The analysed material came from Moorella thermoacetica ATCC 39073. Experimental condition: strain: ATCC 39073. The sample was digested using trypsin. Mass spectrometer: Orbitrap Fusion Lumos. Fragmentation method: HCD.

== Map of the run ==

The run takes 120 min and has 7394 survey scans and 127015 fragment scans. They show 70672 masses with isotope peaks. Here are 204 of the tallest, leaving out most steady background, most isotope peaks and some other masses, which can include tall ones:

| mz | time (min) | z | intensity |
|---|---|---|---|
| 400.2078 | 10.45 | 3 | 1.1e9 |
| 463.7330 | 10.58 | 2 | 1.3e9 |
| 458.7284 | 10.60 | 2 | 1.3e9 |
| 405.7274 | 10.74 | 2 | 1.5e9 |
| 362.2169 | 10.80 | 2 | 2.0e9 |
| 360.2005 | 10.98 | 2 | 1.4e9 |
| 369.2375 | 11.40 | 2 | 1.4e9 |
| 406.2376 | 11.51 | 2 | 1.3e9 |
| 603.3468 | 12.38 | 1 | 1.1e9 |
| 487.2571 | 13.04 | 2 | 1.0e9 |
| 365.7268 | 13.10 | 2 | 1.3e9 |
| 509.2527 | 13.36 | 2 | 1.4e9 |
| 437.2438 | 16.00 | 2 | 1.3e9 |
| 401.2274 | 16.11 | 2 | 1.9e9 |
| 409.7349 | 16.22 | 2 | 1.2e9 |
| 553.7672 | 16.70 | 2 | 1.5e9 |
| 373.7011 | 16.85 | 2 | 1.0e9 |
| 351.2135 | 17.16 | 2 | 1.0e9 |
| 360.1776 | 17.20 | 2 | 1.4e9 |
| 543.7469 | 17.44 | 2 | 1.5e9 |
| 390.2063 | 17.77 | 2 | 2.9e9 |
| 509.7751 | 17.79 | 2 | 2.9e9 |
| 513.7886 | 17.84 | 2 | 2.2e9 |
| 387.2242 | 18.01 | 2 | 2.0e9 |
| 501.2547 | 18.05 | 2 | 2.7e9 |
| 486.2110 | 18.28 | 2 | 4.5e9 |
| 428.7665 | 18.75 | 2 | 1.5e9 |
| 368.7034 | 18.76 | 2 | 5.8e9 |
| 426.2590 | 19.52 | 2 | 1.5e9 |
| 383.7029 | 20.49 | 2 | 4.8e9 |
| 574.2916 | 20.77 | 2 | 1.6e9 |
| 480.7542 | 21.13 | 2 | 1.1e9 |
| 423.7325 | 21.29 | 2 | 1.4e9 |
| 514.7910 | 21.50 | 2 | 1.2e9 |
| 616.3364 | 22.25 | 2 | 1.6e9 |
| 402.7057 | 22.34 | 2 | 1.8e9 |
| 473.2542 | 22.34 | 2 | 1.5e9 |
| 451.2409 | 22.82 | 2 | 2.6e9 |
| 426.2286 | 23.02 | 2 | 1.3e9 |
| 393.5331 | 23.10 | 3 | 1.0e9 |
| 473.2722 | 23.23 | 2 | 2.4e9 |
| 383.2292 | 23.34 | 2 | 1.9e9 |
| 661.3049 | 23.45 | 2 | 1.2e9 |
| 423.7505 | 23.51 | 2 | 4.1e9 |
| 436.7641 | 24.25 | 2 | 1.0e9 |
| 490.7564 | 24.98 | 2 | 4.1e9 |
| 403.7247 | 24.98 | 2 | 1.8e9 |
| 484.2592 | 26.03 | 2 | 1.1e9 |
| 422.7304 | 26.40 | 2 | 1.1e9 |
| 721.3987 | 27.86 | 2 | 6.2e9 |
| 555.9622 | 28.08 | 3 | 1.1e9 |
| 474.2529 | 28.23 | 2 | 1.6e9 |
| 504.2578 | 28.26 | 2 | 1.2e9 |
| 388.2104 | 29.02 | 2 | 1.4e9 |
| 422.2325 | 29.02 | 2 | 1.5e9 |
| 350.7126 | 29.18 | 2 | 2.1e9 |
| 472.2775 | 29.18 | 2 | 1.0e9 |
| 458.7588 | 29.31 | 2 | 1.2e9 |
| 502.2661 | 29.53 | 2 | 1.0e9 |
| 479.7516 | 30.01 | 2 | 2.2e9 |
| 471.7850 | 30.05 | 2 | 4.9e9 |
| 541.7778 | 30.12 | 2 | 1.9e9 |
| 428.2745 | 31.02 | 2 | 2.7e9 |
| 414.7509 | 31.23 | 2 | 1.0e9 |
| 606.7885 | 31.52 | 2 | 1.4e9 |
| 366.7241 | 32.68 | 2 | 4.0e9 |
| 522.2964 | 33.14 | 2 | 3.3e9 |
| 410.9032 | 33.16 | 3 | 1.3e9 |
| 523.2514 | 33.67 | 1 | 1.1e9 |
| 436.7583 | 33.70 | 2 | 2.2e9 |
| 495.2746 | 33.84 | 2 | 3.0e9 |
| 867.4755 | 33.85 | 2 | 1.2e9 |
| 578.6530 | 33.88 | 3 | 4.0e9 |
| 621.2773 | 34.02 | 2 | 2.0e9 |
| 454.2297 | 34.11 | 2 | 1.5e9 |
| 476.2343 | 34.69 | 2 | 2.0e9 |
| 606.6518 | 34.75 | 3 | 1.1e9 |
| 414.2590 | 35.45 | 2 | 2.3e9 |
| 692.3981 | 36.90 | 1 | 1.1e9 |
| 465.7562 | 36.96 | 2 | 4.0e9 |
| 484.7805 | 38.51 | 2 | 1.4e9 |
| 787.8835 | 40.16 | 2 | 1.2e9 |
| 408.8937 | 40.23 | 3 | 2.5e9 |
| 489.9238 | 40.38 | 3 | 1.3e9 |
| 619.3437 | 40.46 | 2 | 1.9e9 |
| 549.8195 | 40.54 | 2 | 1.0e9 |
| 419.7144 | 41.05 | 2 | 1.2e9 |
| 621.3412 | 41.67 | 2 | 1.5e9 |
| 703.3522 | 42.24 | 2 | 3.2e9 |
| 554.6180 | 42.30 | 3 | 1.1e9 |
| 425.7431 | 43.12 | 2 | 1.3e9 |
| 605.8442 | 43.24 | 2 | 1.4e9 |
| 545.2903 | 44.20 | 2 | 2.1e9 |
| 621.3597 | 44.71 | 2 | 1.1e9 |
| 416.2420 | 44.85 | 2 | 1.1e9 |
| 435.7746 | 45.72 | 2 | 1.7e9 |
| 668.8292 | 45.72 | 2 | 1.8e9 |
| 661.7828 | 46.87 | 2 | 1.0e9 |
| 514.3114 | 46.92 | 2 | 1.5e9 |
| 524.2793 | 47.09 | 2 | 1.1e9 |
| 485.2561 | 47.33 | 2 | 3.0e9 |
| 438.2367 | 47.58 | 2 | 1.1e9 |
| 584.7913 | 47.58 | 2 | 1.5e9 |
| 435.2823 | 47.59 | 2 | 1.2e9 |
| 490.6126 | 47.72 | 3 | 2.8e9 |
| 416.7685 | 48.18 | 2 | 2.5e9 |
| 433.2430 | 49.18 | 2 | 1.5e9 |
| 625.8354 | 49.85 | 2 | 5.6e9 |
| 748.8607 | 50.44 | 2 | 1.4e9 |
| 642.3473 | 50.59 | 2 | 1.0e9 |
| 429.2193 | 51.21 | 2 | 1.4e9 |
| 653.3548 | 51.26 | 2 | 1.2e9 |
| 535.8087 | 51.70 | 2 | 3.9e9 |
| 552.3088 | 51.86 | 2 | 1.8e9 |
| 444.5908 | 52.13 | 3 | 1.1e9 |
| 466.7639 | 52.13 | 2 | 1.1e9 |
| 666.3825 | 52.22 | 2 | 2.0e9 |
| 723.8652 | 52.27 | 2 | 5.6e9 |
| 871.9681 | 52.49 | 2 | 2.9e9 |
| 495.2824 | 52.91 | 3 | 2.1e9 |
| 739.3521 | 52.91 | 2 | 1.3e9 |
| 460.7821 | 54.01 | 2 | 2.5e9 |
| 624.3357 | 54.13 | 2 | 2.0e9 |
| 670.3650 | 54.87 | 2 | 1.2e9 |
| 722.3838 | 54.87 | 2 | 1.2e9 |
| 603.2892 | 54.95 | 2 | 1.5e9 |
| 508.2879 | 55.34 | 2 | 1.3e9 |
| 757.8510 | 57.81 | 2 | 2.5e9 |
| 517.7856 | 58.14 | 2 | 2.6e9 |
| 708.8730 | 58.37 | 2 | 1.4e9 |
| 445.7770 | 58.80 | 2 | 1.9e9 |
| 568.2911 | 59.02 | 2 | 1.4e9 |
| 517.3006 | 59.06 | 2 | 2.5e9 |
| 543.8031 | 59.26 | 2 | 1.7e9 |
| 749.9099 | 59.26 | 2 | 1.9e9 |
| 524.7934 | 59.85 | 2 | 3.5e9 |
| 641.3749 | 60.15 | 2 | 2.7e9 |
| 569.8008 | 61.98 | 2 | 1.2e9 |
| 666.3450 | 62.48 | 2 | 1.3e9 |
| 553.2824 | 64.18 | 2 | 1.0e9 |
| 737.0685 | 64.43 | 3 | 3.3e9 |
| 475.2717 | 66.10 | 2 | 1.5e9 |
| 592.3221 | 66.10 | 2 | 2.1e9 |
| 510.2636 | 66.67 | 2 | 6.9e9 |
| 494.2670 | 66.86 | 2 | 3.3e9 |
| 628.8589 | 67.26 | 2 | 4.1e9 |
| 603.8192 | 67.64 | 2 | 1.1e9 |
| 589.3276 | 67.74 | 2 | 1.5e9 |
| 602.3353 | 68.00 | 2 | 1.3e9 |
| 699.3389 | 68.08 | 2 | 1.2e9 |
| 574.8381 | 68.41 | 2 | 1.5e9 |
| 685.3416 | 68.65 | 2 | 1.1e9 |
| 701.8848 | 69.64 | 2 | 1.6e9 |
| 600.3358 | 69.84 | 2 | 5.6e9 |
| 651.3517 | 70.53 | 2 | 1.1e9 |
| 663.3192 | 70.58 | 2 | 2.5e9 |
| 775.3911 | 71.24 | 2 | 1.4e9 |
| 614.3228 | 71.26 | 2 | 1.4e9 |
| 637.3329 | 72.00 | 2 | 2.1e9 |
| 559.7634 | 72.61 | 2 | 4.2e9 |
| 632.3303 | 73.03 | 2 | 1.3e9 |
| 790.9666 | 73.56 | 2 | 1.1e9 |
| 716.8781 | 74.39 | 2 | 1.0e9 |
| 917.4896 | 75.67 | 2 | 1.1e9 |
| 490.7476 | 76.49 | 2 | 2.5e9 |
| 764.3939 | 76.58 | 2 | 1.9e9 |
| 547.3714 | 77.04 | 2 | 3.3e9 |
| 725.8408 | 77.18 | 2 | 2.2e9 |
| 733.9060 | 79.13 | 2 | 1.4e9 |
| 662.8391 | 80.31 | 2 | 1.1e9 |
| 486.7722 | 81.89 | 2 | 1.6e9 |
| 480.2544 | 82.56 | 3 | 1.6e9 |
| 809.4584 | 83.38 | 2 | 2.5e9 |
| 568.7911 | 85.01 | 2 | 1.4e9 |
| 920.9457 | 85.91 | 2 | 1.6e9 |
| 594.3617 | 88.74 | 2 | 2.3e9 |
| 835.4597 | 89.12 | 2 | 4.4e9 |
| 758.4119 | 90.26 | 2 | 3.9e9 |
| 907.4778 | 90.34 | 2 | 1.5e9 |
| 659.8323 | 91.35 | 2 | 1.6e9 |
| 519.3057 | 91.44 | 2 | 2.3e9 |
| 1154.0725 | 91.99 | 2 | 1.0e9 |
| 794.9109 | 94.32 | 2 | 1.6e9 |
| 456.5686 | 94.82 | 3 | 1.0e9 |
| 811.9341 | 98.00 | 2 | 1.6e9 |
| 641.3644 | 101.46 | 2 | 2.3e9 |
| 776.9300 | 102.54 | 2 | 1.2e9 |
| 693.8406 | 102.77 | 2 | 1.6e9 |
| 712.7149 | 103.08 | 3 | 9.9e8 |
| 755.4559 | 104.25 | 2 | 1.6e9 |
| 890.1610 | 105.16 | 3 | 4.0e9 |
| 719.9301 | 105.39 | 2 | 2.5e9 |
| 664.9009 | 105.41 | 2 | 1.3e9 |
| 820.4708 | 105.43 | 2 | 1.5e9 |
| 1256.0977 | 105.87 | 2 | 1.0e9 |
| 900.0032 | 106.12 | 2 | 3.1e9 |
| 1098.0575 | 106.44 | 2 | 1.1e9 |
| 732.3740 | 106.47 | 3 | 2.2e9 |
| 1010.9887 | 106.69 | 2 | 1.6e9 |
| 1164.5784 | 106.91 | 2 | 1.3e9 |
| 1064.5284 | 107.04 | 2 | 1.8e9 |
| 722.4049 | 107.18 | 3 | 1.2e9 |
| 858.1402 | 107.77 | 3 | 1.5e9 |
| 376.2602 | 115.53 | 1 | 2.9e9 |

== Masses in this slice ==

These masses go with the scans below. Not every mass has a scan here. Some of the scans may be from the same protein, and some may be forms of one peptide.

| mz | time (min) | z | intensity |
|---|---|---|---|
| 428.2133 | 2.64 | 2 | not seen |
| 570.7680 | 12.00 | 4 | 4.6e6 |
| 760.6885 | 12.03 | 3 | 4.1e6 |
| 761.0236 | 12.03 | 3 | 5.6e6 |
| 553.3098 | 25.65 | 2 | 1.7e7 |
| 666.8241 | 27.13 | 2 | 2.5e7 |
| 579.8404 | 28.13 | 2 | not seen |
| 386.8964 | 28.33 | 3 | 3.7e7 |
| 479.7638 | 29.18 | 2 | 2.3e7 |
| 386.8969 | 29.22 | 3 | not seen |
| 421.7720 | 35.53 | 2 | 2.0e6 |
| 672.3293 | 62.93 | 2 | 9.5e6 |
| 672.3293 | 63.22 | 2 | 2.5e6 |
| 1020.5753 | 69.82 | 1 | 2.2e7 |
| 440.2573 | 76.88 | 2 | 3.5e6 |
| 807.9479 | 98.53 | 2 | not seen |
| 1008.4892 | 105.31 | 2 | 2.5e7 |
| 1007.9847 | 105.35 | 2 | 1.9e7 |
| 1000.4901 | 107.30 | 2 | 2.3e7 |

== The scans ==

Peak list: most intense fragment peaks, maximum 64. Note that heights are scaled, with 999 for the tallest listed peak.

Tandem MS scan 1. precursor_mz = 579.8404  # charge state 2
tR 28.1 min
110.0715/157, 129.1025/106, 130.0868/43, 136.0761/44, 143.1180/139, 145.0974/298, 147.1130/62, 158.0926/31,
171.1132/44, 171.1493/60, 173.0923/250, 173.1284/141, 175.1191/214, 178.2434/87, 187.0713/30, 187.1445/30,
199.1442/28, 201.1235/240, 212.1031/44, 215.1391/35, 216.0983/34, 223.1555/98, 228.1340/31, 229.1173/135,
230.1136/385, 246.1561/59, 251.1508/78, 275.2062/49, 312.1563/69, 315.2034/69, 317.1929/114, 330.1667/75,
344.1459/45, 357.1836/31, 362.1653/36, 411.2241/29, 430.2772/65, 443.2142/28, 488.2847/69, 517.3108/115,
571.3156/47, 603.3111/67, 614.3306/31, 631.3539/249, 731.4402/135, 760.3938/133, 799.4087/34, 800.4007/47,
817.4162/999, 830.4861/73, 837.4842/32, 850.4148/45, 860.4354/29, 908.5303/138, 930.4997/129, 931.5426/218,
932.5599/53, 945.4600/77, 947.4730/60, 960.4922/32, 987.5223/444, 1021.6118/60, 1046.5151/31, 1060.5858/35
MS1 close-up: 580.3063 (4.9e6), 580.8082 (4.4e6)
Assignments:
- 110.07: imm(H)
- 158.09: y1-NH3
- 175.12: y1
- 223.16: a2
- 246.16: y2
- 251.15: b2
- 837.48: y7
- 908.53: y8
- 1021.61: y9
Plausible peptides:
1. HLAELHLVAR: very likely, 90%
Protein: ATP-dependent zinc metalloprotease FtsH (ftsH, Q2RM95)

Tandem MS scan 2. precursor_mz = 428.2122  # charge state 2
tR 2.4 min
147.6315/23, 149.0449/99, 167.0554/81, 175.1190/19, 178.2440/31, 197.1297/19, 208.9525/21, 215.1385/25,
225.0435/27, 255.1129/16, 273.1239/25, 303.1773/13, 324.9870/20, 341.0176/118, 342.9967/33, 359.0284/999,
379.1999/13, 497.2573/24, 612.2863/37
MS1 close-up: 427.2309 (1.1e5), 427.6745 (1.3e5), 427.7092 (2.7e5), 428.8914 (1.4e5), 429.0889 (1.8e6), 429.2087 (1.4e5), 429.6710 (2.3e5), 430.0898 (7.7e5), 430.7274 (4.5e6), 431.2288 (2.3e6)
Assignments: none
Plausible peptides: unassigned

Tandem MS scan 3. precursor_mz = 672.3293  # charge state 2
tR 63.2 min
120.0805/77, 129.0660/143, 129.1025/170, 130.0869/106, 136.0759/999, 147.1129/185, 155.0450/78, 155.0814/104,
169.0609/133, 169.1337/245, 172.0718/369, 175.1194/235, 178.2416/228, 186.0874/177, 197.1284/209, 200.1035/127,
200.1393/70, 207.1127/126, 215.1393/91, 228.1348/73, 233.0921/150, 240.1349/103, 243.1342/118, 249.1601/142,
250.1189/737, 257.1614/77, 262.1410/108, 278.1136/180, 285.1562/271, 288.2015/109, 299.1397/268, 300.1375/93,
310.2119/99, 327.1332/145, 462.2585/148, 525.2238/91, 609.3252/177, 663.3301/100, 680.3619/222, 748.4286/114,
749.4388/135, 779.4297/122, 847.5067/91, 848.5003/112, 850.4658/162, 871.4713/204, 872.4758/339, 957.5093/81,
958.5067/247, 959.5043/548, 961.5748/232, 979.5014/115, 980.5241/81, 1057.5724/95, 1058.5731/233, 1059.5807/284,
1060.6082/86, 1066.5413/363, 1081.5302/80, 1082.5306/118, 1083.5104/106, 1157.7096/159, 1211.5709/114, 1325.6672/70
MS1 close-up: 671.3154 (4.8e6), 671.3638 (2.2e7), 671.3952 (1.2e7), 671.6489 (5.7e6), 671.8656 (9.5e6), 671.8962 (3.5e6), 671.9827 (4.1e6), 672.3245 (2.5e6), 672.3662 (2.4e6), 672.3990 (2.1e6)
Assignments:
- 120.08: imm(F)
- 129.10: y1-H2O
- 130.09: y1-NH3
- 136.08: imm(Y)
- 147.11: y1
- 250.12: a2
- 262.14: y2
- 278.11: b2
- 462.26: y4
- 609.33: y5
- 680.36: y6
- 779.43: y7
- 850.47: y8
- 979.50: y9
- 1066.54: y10
Plausible peptides:
1. NYSEAVAFSIDK: near certain, 99%
Protein: ATP-dependent zinc metalloprotease FtsH (ftsH, Q2RM95)

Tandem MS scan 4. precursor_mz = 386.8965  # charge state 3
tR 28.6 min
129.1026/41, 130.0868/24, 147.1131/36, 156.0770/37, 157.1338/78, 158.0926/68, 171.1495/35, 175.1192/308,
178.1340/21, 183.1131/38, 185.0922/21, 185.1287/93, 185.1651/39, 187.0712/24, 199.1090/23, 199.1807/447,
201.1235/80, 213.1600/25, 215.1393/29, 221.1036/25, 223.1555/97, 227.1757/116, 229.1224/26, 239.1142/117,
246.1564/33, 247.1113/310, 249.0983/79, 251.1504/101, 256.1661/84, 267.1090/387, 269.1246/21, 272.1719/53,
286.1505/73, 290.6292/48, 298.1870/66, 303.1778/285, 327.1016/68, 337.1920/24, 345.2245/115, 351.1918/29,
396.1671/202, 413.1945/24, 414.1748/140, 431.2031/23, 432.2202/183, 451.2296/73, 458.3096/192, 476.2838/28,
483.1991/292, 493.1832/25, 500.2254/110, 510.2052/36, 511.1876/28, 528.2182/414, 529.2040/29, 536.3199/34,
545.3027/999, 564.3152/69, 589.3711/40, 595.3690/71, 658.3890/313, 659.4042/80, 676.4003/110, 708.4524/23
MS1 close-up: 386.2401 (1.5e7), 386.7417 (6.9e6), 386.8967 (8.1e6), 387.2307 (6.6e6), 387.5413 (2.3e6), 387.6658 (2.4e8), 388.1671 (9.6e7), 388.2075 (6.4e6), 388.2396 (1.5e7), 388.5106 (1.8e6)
Same neutral mass as scan 1, in a different charge state and at about the same time. Recurring here: scan 1's b2, y1 and y2.
Assignments:
- 158.09: y1-NH3
- 175.12: y1
- 223.16: a2
- 246.16: y2
- 251.15: b2
- 298.19: y5++
- 345.22: y3
- 351.19: b6++
- 451.23: b4
- 458.31: y4
- 536.32: a5
- 564.32: b5
- 595.37: y5
- 708.45: y6
Plausible peptides:
1. HLAELHLVAR: near certain, 99%
Protein: ATP-dependent zinc metalloprotease FtsH (ftsH, Q2RM95)

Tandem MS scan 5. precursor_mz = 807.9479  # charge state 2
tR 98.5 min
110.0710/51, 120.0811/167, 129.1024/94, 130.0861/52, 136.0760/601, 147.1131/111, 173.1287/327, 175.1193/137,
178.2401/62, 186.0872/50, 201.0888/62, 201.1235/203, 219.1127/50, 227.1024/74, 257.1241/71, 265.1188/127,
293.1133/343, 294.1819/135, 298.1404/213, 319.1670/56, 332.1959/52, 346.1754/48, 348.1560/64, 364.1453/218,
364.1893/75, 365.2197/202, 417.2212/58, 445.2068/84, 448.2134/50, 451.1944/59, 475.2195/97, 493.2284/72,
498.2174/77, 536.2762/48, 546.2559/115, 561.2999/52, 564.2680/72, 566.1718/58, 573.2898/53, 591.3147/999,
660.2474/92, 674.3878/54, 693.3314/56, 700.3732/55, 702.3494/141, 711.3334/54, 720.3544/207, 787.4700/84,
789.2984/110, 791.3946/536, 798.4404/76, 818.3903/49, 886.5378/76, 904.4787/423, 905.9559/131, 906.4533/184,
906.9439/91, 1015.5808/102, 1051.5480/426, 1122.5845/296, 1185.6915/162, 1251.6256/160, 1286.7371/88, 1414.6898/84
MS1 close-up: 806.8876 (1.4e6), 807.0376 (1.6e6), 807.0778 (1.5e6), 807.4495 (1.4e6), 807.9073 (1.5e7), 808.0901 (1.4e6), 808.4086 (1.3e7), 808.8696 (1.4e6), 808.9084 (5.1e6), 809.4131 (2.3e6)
Assignments: none
Plausible peptides: no confident match
Seems to contain ions of: SLYEAFIAEPEAFK, charge 2, m/z 807.91; its peaks: y1 147.11, b2 201.12, y2 294.18, b3 364.19, y3 365.22, b4 493.23, b5 564.27, y5 591.31, b6 711.33, y6 720.35, y7 791.39, y8 904.48, y9 1051.55, y10 1122.58, y11 1251.63, y12 1414.69

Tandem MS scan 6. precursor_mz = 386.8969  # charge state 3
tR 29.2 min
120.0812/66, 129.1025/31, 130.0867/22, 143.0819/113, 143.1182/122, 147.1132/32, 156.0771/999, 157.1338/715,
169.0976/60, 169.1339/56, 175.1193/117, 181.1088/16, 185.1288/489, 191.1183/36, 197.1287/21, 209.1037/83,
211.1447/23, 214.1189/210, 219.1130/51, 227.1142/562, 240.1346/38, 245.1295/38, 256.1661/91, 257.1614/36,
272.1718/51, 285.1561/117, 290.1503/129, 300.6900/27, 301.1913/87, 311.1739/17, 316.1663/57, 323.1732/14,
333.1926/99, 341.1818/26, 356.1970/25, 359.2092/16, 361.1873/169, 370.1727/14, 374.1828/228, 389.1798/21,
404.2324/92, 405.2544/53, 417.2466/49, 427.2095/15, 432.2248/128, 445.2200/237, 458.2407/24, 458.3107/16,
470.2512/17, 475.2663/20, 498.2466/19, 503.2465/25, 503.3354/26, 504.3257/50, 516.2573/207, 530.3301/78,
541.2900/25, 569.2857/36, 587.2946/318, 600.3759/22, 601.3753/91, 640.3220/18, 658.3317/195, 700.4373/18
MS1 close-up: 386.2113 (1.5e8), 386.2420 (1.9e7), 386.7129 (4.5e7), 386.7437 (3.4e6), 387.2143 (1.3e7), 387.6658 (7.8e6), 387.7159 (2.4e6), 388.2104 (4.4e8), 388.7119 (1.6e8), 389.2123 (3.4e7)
Assignments:
- 175.12: y1
- 458.31: y4
Plausible peptides:
1. HLAELHLVAR: toss-up, 40%
2. another sequence or form: toss-up, 60%
Protein: ATP-dependent zinc metalloprotease FtsH (ftsH, Q2RM95), if the peptide is right

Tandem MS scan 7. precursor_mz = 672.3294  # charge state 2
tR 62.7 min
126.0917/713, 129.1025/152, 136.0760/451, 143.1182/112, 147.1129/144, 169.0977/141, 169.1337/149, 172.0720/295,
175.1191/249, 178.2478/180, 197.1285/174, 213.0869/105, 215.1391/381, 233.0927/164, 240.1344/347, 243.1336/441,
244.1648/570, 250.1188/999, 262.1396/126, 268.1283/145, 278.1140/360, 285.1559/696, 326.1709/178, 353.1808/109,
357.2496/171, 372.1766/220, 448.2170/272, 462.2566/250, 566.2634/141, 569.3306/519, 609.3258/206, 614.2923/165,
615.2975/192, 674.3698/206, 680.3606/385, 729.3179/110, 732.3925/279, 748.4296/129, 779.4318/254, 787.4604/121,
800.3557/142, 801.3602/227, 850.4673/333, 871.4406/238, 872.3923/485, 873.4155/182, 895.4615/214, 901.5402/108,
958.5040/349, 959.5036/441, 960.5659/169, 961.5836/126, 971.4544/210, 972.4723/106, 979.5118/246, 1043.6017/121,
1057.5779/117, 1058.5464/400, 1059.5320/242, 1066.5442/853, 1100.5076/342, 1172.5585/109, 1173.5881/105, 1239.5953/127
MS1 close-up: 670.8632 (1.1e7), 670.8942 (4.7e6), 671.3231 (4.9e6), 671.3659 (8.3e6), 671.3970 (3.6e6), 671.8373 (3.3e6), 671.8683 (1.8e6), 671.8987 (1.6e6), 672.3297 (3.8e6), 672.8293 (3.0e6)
The same precursor as scan 3. The peaks in common include that scan's y2, y4, y5, y6, y7, y8, y9 and y10.
Assignments:
- 129.10: y1-H2O
- 136.08: imm(Y)
- 147.11: y1
- 250.12: a2
- 262.14: y2
- 278.11: b2
- 462.26: y4
- 609.33: y5
- 680.36: y6
- 779.43: y7
- 850.47: y8
- 979.51: y9
- 1066.54: y10
Plausible peptides:
1. NYSEAVAFSIDK: near certain, 99%
Protein: ATP-dependent zinc metalloprotease FtsH (ftsH, Q2RM95)
Probably co-isolated: LEEVAADFYER, charge 2, m/z 671.32; its peaks: y1 175.12, b2 243.13, b3 372.18, y4 614.29, y5 729.32, y6 800.36

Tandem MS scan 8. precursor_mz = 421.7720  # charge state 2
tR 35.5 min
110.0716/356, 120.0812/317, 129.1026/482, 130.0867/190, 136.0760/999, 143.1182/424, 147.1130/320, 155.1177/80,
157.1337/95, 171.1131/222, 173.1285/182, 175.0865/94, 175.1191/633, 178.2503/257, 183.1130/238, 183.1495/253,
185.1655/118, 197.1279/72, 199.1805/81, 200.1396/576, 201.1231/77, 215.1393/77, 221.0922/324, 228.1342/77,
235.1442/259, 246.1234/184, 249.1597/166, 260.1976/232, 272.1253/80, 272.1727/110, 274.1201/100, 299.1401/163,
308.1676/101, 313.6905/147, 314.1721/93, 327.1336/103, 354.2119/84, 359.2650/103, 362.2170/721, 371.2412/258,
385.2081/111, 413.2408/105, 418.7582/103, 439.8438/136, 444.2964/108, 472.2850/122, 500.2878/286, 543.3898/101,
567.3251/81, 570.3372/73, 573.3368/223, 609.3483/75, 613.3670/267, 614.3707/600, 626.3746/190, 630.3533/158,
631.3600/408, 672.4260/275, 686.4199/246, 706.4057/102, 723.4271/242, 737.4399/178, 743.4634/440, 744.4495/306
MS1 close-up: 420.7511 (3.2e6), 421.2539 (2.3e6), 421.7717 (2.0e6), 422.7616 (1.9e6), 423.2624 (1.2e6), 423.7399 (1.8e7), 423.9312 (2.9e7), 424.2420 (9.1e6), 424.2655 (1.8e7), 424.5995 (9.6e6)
Assignments:
- 129.10: y1-H2O
- 130.09: y1-NH3
- 143.12: a2
- 147.11: y1
- 171.11: b2
- 260.20: y2
- 359.27: y3
- 543.39: y5
- 672.43: y6
- 743.46: y7
Plausible peptides:
1. VAEALVLK: near certain, 99%
Protein: ATP-dependent zinc metalloprotease FtsH (ftsH, Q2RM95)

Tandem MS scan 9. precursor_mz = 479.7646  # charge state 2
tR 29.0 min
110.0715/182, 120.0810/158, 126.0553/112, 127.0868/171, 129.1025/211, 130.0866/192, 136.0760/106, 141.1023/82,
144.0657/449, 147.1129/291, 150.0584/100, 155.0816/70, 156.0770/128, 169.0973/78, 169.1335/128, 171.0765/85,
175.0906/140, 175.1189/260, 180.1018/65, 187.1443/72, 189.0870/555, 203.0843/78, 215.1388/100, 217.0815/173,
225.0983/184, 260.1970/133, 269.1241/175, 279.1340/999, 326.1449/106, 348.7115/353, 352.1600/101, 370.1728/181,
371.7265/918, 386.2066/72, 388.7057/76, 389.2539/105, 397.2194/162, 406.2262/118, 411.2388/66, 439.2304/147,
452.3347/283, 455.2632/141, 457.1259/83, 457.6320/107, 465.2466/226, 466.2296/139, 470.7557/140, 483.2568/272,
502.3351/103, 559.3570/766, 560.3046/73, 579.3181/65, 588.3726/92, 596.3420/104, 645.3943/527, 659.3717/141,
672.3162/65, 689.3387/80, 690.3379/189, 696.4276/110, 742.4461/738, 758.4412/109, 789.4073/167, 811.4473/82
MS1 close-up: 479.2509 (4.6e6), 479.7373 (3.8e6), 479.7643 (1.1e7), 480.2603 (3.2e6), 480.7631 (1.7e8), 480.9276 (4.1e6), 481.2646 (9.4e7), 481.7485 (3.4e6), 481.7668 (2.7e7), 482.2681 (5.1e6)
Assignments:
- 129.10: y1-H2O
- 130.09: y1-NH3
- 147.11: y1
- 189.09: a2
- 217.08: b2
- 260.20: y2
- 269.12: internal PGN
- 370.17: internal TPGN
- 371.73: y7++
- 386.21: internal GNTL
- 470.76: parent-H2O++
- 483.26: internal PGNTL
- 588.37: y5
- 596.34: internal PGNTLI
- 645.39: y6
- 742.45: y7
Plausible peptides:
1. DTPGNTLIK: near certain, 99%
Protein: ATP-dependent zinc metalloprotease FtsH (ftsH, Q2RM95)

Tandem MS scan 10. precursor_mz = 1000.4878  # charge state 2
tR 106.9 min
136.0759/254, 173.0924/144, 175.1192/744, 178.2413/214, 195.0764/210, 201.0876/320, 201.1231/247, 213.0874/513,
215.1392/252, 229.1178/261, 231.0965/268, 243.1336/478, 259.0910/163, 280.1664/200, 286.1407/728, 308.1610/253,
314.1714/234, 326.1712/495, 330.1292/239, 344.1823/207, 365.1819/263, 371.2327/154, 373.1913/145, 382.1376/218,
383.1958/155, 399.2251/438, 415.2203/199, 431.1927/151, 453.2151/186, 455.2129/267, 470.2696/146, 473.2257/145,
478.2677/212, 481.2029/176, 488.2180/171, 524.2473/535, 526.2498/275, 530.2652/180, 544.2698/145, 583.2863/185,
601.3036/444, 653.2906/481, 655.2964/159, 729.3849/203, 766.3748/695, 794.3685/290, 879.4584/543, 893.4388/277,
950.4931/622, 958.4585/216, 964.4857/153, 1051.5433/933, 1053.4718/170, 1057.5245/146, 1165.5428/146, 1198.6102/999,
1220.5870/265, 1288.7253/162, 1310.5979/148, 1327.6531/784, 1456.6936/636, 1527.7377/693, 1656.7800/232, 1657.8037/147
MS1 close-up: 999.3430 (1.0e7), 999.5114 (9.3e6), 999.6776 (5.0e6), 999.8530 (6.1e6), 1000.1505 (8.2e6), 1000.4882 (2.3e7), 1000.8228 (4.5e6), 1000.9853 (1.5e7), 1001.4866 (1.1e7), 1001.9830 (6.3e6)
Assignments:
- 136.08: imm(Y)
- 173.09: internal TA
- 175.12: y1
- 201.09: internal EA
- 213.09: b2-H2O
- 215.14: internal TL
- 231.10: b2
- 243.13: internal LE
- 259.09: internal EE
- 314.17: internal LEA
- 326.17: b3-H2O
- 330.13: internal EAE
- 344.18: b3
- 415.22: internal TLEA
- 453.22: y3
- 455.21: b4-H2O
- 473.23: b4
- 524.25: y4
- 526.25: b5-H2O
- 653.29: y5
- 655.30: b6-H2O
- 766.37: y6
- 879.46: y7
- 950.49: y8
- 1051.54: y9
- 1198.61: y10
- 1327.65: y11
- 1456.69: y12
- 1527.74: y13
- 1656.78: y14
Plausible peptides:
1. ETLEAEEFTAIIEAYDR: very likely, 90%
Protein: ATP-dependent zinc metalloprotease FtsH (ftsH, Q2RM95)
Probably co-isolated: DHEVLEAVAEAAAGENLLLGNAEQENYK, charge 3, m/z 999.82; its peaks: b3 382.14, b4 481.20, b7 794.37, b8 893.44, y10 1165.54

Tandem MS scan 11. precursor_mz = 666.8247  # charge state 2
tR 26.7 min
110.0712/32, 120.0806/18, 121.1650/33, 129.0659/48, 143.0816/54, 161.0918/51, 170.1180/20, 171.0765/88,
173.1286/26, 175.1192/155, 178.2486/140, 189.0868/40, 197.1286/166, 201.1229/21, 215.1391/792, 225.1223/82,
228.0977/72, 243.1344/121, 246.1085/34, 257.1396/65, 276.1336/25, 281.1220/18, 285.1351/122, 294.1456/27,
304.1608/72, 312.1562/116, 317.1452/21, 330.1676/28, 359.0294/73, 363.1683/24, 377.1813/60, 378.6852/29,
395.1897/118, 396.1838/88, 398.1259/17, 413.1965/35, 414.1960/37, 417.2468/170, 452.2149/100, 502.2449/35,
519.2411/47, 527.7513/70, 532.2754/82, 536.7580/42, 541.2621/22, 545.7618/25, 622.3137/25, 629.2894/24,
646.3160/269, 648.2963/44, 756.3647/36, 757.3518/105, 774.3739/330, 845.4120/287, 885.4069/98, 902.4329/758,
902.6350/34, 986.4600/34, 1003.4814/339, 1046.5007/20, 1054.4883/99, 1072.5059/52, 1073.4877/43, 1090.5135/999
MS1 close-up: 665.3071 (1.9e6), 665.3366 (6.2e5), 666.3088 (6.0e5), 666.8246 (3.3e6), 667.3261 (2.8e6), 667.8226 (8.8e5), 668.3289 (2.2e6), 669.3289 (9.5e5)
Assignments:
- 129.07: internal GA
- 161.09: internal ST-CO
- 171.08: internal ST-H2O
- 173.13: internal IS-CO
- 175.12: y1
- 189.09: internal ST
- 201.12: internal IS
- 215.14: a2
- 225.12: b2-H2O
- 228.10: internal STG-H2O
- 243.13: b2
- 246.11: internal STG
- 304.16: y2
- 312.16: b3-H2O
- 317.15: internal STGA
- 330.17: b3
- 378.69: y6-H2O++
- 417.25: y3
- 502.24: y9++
- 532.28: y4
- 536.76: y10-H2O++
- 541.26: b6-H2O
- 545.76: y10++
- 629.29: y5-NH3
- 646.32: y5
- 756.36: y6-H2O
- 757.35: y6-NH3
- 774.37: y6
- 845.41: y7
- 885.41: y8-NH3
- 902.43: y8
- 986.46: y9-NH3
- 1003.48: y9
- 1072.51: y10-H2O
- 1073.49: y10-NH3
- 1090.51: y10
Plausible peptides:
1. EISTGAQNDLER: near certain, 99%
Protein: ATP-dependent zinc metalloprotease FtsH (ftsH, Q2RM95)

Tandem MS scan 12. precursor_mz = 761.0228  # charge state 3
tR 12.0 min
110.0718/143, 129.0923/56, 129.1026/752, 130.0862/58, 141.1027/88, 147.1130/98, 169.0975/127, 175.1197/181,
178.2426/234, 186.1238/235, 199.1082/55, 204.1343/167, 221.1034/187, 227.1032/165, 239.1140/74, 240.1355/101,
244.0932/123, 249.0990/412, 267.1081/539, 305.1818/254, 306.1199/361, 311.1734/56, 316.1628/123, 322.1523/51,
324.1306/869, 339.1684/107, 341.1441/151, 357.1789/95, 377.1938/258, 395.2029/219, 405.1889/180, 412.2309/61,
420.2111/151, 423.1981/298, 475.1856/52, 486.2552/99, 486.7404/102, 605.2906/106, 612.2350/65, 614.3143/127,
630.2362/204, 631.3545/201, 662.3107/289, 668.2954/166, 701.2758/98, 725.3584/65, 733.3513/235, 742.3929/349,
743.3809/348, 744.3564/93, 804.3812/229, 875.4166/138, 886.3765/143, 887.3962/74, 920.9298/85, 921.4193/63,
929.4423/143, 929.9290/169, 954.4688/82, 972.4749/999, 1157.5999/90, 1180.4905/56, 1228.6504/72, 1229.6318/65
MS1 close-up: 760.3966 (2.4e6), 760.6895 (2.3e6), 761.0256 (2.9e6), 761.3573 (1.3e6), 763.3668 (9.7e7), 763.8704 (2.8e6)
Assignments:
- 110.07: imm(H)
- 129.10: y1-H2O
- 130.09: y1-NH3
- 141.10: internal PA-CO
- 147.11: y1
- 169.10: internal PA
- 186.12: y2-H2O
- 199.11: internal PE-CO
- 204.13: y2
- 227.10: internal PE
- 239.11: a2
- 240.14: internal PAA
- 244.09: internal EN
- 249.10: b2-H2O
- 267.11: b2
- 305.18: y3
- 306.12: b3-H2O
- 311.17: internal PAAA
- 324.13: b3
- 341.14: internal PEN
- 395.20: a4
- 405.19: b4-H2O
- 420.21: y4
- 423.20: b4
- 486.74: y11++
- 605.29: y6
- 630.24: internal PENSSD
- 662.31: y7
- 733.35: y8
- 804.38: y9
- 875.42: y10
- 920.93: y20-NH3++
- 929.44: y20++
- 954.47: y11-H2O
- 972.47: y11
- 1157.60: y13
- 1180.49: b12
Plausible peptides:
1. EHGVPENSSDAGKPAAAGGQDTGK isolated at M+1: near certain, 99%
Protein: ATP-dependent zinc metalloprotease FtsH (ftsH, Q2RM95)

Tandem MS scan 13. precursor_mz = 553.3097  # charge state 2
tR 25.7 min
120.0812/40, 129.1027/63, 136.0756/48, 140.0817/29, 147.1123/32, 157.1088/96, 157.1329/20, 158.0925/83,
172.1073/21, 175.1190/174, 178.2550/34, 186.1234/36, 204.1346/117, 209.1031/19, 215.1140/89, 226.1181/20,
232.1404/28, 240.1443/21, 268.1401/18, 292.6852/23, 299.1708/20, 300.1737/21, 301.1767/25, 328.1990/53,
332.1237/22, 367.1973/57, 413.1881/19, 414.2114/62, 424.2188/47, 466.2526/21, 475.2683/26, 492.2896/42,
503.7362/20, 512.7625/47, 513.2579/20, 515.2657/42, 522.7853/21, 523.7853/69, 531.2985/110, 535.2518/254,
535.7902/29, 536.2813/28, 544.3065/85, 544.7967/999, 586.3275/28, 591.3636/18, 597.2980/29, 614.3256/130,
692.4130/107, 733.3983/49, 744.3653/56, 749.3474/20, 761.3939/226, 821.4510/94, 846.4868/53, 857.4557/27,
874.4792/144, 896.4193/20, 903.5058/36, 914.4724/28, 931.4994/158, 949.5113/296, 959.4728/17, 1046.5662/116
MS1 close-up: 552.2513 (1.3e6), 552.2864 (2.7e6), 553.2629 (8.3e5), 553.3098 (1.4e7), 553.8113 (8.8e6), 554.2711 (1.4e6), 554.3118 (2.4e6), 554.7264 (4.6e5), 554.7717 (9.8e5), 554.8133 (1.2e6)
Assignments:
- 120.08: imm(F)
- 157.11: y1-H2O
- 158.09: y1-NH3
- 175.12: y1
- 215.11: y2-NH3
- 232.14: y2
- 268.14: b2-NH3
- 328.20: y3-NH3
- 414.21: b3
- 466.25: b8++
- 475.27: y4-NH3
- 492.29: y4
- 544.31: parent-H2O++
- 544.80: parent-NH3++
- 586.33: a5
- 591.36: y5
- 597.30: b5-NH3
- 614.33: b5
- 692.41: y6
- 733.40: a6
- 744.37: b6-NH3
- 761.39: b6
- 821.45: y7
- 846.49: a7
- 857.46: b7-NH3
- 874.48: b7
- 903.51: a8
- 914.47: b8-NH3
- 931.50: b8
- 949.51: y8
Plausible peptides:
1. RQETVFLGR: near certain, 99%
Protein: ATP-dependent zinc metalloprotease FtsH (ftsH, Q2RM95)

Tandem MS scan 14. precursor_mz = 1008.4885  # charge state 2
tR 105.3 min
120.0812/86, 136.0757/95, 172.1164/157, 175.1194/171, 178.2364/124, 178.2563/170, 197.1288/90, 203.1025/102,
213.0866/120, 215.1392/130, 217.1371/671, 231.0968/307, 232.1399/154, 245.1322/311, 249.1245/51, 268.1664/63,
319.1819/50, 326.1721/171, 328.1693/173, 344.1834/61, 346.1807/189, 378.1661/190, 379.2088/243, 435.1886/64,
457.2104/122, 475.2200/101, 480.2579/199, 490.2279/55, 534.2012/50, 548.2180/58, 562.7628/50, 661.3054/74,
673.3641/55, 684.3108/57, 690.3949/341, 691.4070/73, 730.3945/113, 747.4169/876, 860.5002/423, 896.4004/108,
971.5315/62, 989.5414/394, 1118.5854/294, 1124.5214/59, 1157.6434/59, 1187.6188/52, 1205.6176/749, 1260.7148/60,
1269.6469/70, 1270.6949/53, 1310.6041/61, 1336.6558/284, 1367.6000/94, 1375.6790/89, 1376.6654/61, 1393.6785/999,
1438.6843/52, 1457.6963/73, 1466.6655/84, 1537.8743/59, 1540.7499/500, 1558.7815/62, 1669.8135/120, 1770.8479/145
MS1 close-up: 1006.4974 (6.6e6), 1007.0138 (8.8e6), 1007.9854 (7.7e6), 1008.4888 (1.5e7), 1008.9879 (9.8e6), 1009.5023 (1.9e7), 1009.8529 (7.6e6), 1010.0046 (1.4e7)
Assignments:
- 120.08: imm(F)
- 175.12: y1
- 197.13: internal IT-H2O
- 203.10: internal TE-CO
- 213.09: internal TE-H2O
- 215.14: internal IT
- 217.14: a2
- 231.10: internal TE
- 232.14: y2
- 245.13: b2
- 249.12: internal TF
- 268.17: internal LGP
- 326.17: internal ITE-H2O
- 328.17: b3-H2O
- 344.18: internal ITE
- 346.18: b3
- 378.17: internal TEF
- 379.21: y3
- 435.19: internal TEFG
- 457.21: b4-H2O
- 475.22: b4
- 480.26: y4
- 661.31: b6-H2O
- 673.36: y6-NH3
- 690.39: y6
- 730.39: y7-NH3
- 747.42: y7
- 860.50: y8
- 971.53: y9-H2O
- 989.54: y9
- 1118.59: y10
- 1205.62: y11
- 1336.66: y12
- 1375.68: y13-H2O
- 1376.67: y13-NH3
- 1393.68: y13
- 1540.75: y14
- 1770.85: y16
Plausible peptides:
1. MITEFGMSEELGPLTFGR isolated at M+1: near certain, 99%
Protein: ATP-dependent zinc metalloprotease FtsH (ftsH, Q2RM95)

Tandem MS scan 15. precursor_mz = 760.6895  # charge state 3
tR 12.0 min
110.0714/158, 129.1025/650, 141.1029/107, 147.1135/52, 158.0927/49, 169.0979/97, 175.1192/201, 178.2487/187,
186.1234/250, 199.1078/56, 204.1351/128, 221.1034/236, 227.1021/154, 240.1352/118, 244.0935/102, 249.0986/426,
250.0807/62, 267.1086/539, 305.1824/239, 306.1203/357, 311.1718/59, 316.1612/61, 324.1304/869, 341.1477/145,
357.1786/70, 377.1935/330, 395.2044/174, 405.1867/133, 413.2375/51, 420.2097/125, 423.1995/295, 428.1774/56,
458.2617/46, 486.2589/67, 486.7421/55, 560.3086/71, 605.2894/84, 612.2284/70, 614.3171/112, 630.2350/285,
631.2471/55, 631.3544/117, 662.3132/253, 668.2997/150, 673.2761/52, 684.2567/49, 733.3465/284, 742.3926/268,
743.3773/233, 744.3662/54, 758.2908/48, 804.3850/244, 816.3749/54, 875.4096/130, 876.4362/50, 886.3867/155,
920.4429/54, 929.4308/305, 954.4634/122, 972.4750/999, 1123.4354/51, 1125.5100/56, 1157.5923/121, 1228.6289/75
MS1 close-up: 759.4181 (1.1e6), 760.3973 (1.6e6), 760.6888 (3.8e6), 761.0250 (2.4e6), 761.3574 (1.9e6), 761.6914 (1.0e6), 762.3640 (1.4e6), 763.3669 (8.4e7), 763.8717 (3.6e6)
Assignments:
- 110.07: imm(H)
- 129.10: y1-H2O
- 141.10: internal PA-CO
- 147.11: y1
- 169.10: internal PA
- 186.12: y2-H2O
- 199.11: internal PE-CO
- 204.14: y2
- 227.10: internal PE
- 240.14: internal PAA
- 244.09: internal EN
- 249.10: b2-H2O
- 267.11: b2
- 305.18: y3
- 306.12: b3-H2O
- 311.17: internal PAAA
- 324.13: b3
- 341.15: internal PEN
- 395.20: a4
- 405.19: b4-H2O
- 420.21: y4
- 423.20: b4
- 428.18: internal PENS
- 486.74: y11++
- 605.29: y6
- 630.24: internal PENSSD
- 662.31: y7
- 733.35: y8
- 804.39: y9
- 929.43: y20++
- 954.46: y11-H2O
- 972.48: y11
- 1157.59: y13
- 1228.63: y14
Plausible peptides:
1. EHGVPENSSDAGKPAAAGGQDTGK: near certain, 99%
Protein: ATP-dependent zinc metalloprotease FtsH (ftsH, Q2RM95)

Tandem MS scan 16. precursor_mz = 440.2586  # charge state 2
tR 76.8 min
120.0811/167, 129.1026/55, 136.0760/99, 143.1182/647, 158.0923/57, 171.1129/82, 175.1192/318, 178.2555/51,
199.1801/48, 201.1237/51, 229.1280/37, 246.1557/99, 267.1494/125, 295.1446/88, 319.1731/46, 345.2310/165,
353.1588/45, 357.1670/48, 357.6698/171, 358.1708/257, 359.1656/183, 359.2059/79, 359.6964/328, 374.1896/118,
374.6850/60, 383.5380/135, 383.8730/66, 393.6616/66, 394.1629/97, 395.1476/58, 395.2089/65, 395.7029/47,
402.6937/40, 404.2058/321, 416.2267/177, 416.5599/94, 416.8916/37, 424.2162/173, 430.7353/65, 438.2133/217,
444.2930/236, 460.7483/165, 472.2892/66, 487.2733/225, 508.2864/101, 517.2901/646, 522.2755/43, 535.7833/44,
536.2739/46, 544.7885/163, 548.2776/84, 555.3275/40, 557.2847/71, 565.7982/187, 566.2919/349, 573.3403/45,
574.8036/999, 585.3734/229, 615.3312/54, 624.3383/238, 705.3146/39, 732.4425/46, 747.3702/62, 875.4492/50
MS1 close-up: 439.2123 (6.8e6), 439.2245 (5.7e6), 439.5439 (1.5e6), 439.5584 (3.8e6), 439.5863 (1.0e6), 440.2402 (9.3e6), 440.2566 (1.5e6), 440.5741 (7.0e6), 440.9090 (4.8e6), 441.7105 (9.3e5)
Assignments:
- 120.08: imm(F)
- 158.09: y1-NH3
- 175.12: y1
- 267.15: a2
- 295.14: b2
- 359.21: y3
- 472.29: y4
- 585.37: y5
- 732.44: y6
Plausible peptides:
1. FFLIPSR: very likely, 85%
2. another sequence or form: long shot, 15%
Protein: Glycosyl transferase, family 39 (Moth_2358, Q2RFZ8)

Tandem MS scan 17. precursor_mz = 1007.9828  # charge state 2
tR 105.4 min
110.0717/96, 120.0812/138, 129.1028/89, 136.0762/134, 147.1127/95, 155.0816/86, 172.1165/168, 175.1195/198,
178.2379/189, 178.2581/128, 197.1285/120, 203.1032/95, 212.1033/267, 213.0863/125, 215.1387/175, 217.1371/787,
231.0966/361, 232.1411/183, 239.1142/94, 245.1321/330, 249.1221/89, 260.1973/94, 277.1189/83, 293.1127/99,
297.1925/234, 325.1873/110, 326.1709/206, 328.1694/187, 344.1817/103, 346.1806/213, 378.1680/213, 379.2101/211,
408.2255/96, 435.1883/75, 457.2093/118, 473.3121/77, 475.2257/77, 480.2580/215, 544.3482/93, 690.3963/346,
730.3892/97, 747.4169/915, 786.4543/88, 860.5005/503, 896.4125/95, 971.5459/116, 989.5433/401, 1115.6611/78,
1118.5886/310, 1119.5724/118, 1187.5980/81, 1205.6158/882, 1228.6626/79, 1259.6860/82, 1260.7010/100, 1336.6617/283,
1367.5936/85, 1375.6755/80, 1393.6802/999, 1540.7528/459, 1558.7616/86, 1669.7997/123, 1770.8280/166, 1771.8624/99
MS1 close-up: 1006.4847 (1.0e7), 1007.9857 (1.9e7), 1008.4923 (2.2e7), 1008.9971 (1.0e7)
Assignments:
- 120.08: imm(F)
- 155.08: internal GP
- 175.12: y1
- 197.13: internal IT-H2O
- 203.10: internal TE-CO
- 213.09: internal TE-H2O
- 215.14: internal IT
- 217.14: a2
- 231.10: internal TE
- 232.14: y2
- 245.13: b2
- 249.12: internal TF
- 277.12: internal EF
- 326.17: internal ITE-H2O
- 328.17: b3-H2O
- 344.18: internal ITE
- 346.18: b3
- 378.17: internal TEF
- 379.21: y3
- 435.19: internal TEFG
- 457.21: b4-H2O
- 475.23: b4
- 480.26: y4
- 690.40: y6
- 730.39: y7-NH3
- 747.42: y7
- 860.50: y8
- 989.54: y9
- 1118.59: y10
- 1205.62: y11
- 1336.66: y12
- 1375.68: y13-H2O
- 1393.68: y13
- 1540.75: y14
- 1669.80: y15
- 1770.83: y16
Plausible peptides:
1. MITEFGMSEELGPLTFGR: near certain, 99%
Protein: ATP-dependent zinc metalloprotease FtsH (ftsH, Q2RM95)

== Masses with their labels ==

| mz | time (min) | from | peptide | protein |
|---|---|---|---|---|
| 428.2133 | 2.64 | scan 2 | not assigned | - |
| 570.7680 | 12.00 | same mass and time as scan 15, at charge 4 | EHGVPENSSDAGKPAAAGGQDTGK | ftsH |
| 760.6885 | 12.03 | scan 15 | EHGVPENSSDAGKPAAAGGQDTGK | ftsH |
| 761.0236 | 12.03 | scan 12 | EHGVPENSSDAGKPAAAGGQDTGK isolated at M+1 | ftsH |
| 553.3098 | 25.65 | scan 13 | RQETVFLGR | ftsH |
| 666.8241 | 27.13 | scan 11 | EISTGAQNDLER | ftsH |
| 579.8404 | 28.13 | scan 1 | HLAELHLVAR | ftsH |
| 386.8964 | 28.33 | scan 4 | HLAELHLVAR | ftsH |
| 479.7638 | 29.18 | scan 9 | DTPGNTLIK | ftsH |
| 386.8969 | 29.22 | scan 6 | HLAELHLVAR (only a guess) | ftsH, if the peptide is right |
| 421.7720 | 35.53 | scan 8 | VAEALVLK | ftsH |
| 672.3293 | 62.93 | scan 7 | NYSEAVAFSIDK | ftsH |
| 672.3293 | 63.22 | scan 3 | NYSEAVAFSIDK | ftsH |
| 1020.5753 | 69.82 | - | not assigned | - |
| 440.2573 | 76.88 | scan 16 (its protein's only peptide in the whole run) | FFLIPSR | Glycosyl transferase, family 39 (Q2RFZ8) (rests on one peptide) |
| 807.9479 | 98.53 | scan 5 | not assigned | - |
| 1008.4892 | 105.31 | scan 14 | MITEFGMSEELGPLTFGR isolated at M+1 | ftsH |
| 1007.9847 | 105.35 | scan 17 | MITEFGMSEELGPLTFGR | ftsH |
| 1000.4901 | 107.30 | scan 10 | ETLEAEEFTAIIEAYDR | ftsH |

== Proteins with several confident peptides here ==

- Scans 1, 3, 4, 7, 8, 9, 10, 11, 12, 13, 14, 15 and 17: 9 peptides of ATP-dependent zinc metalloprotease FtsH (ftsH, Q2RM95). These scans cover residues 479-498, 506-532, 539-550, 570-579 and 585-634 of its 645 residues. Scan 6 may belong here too.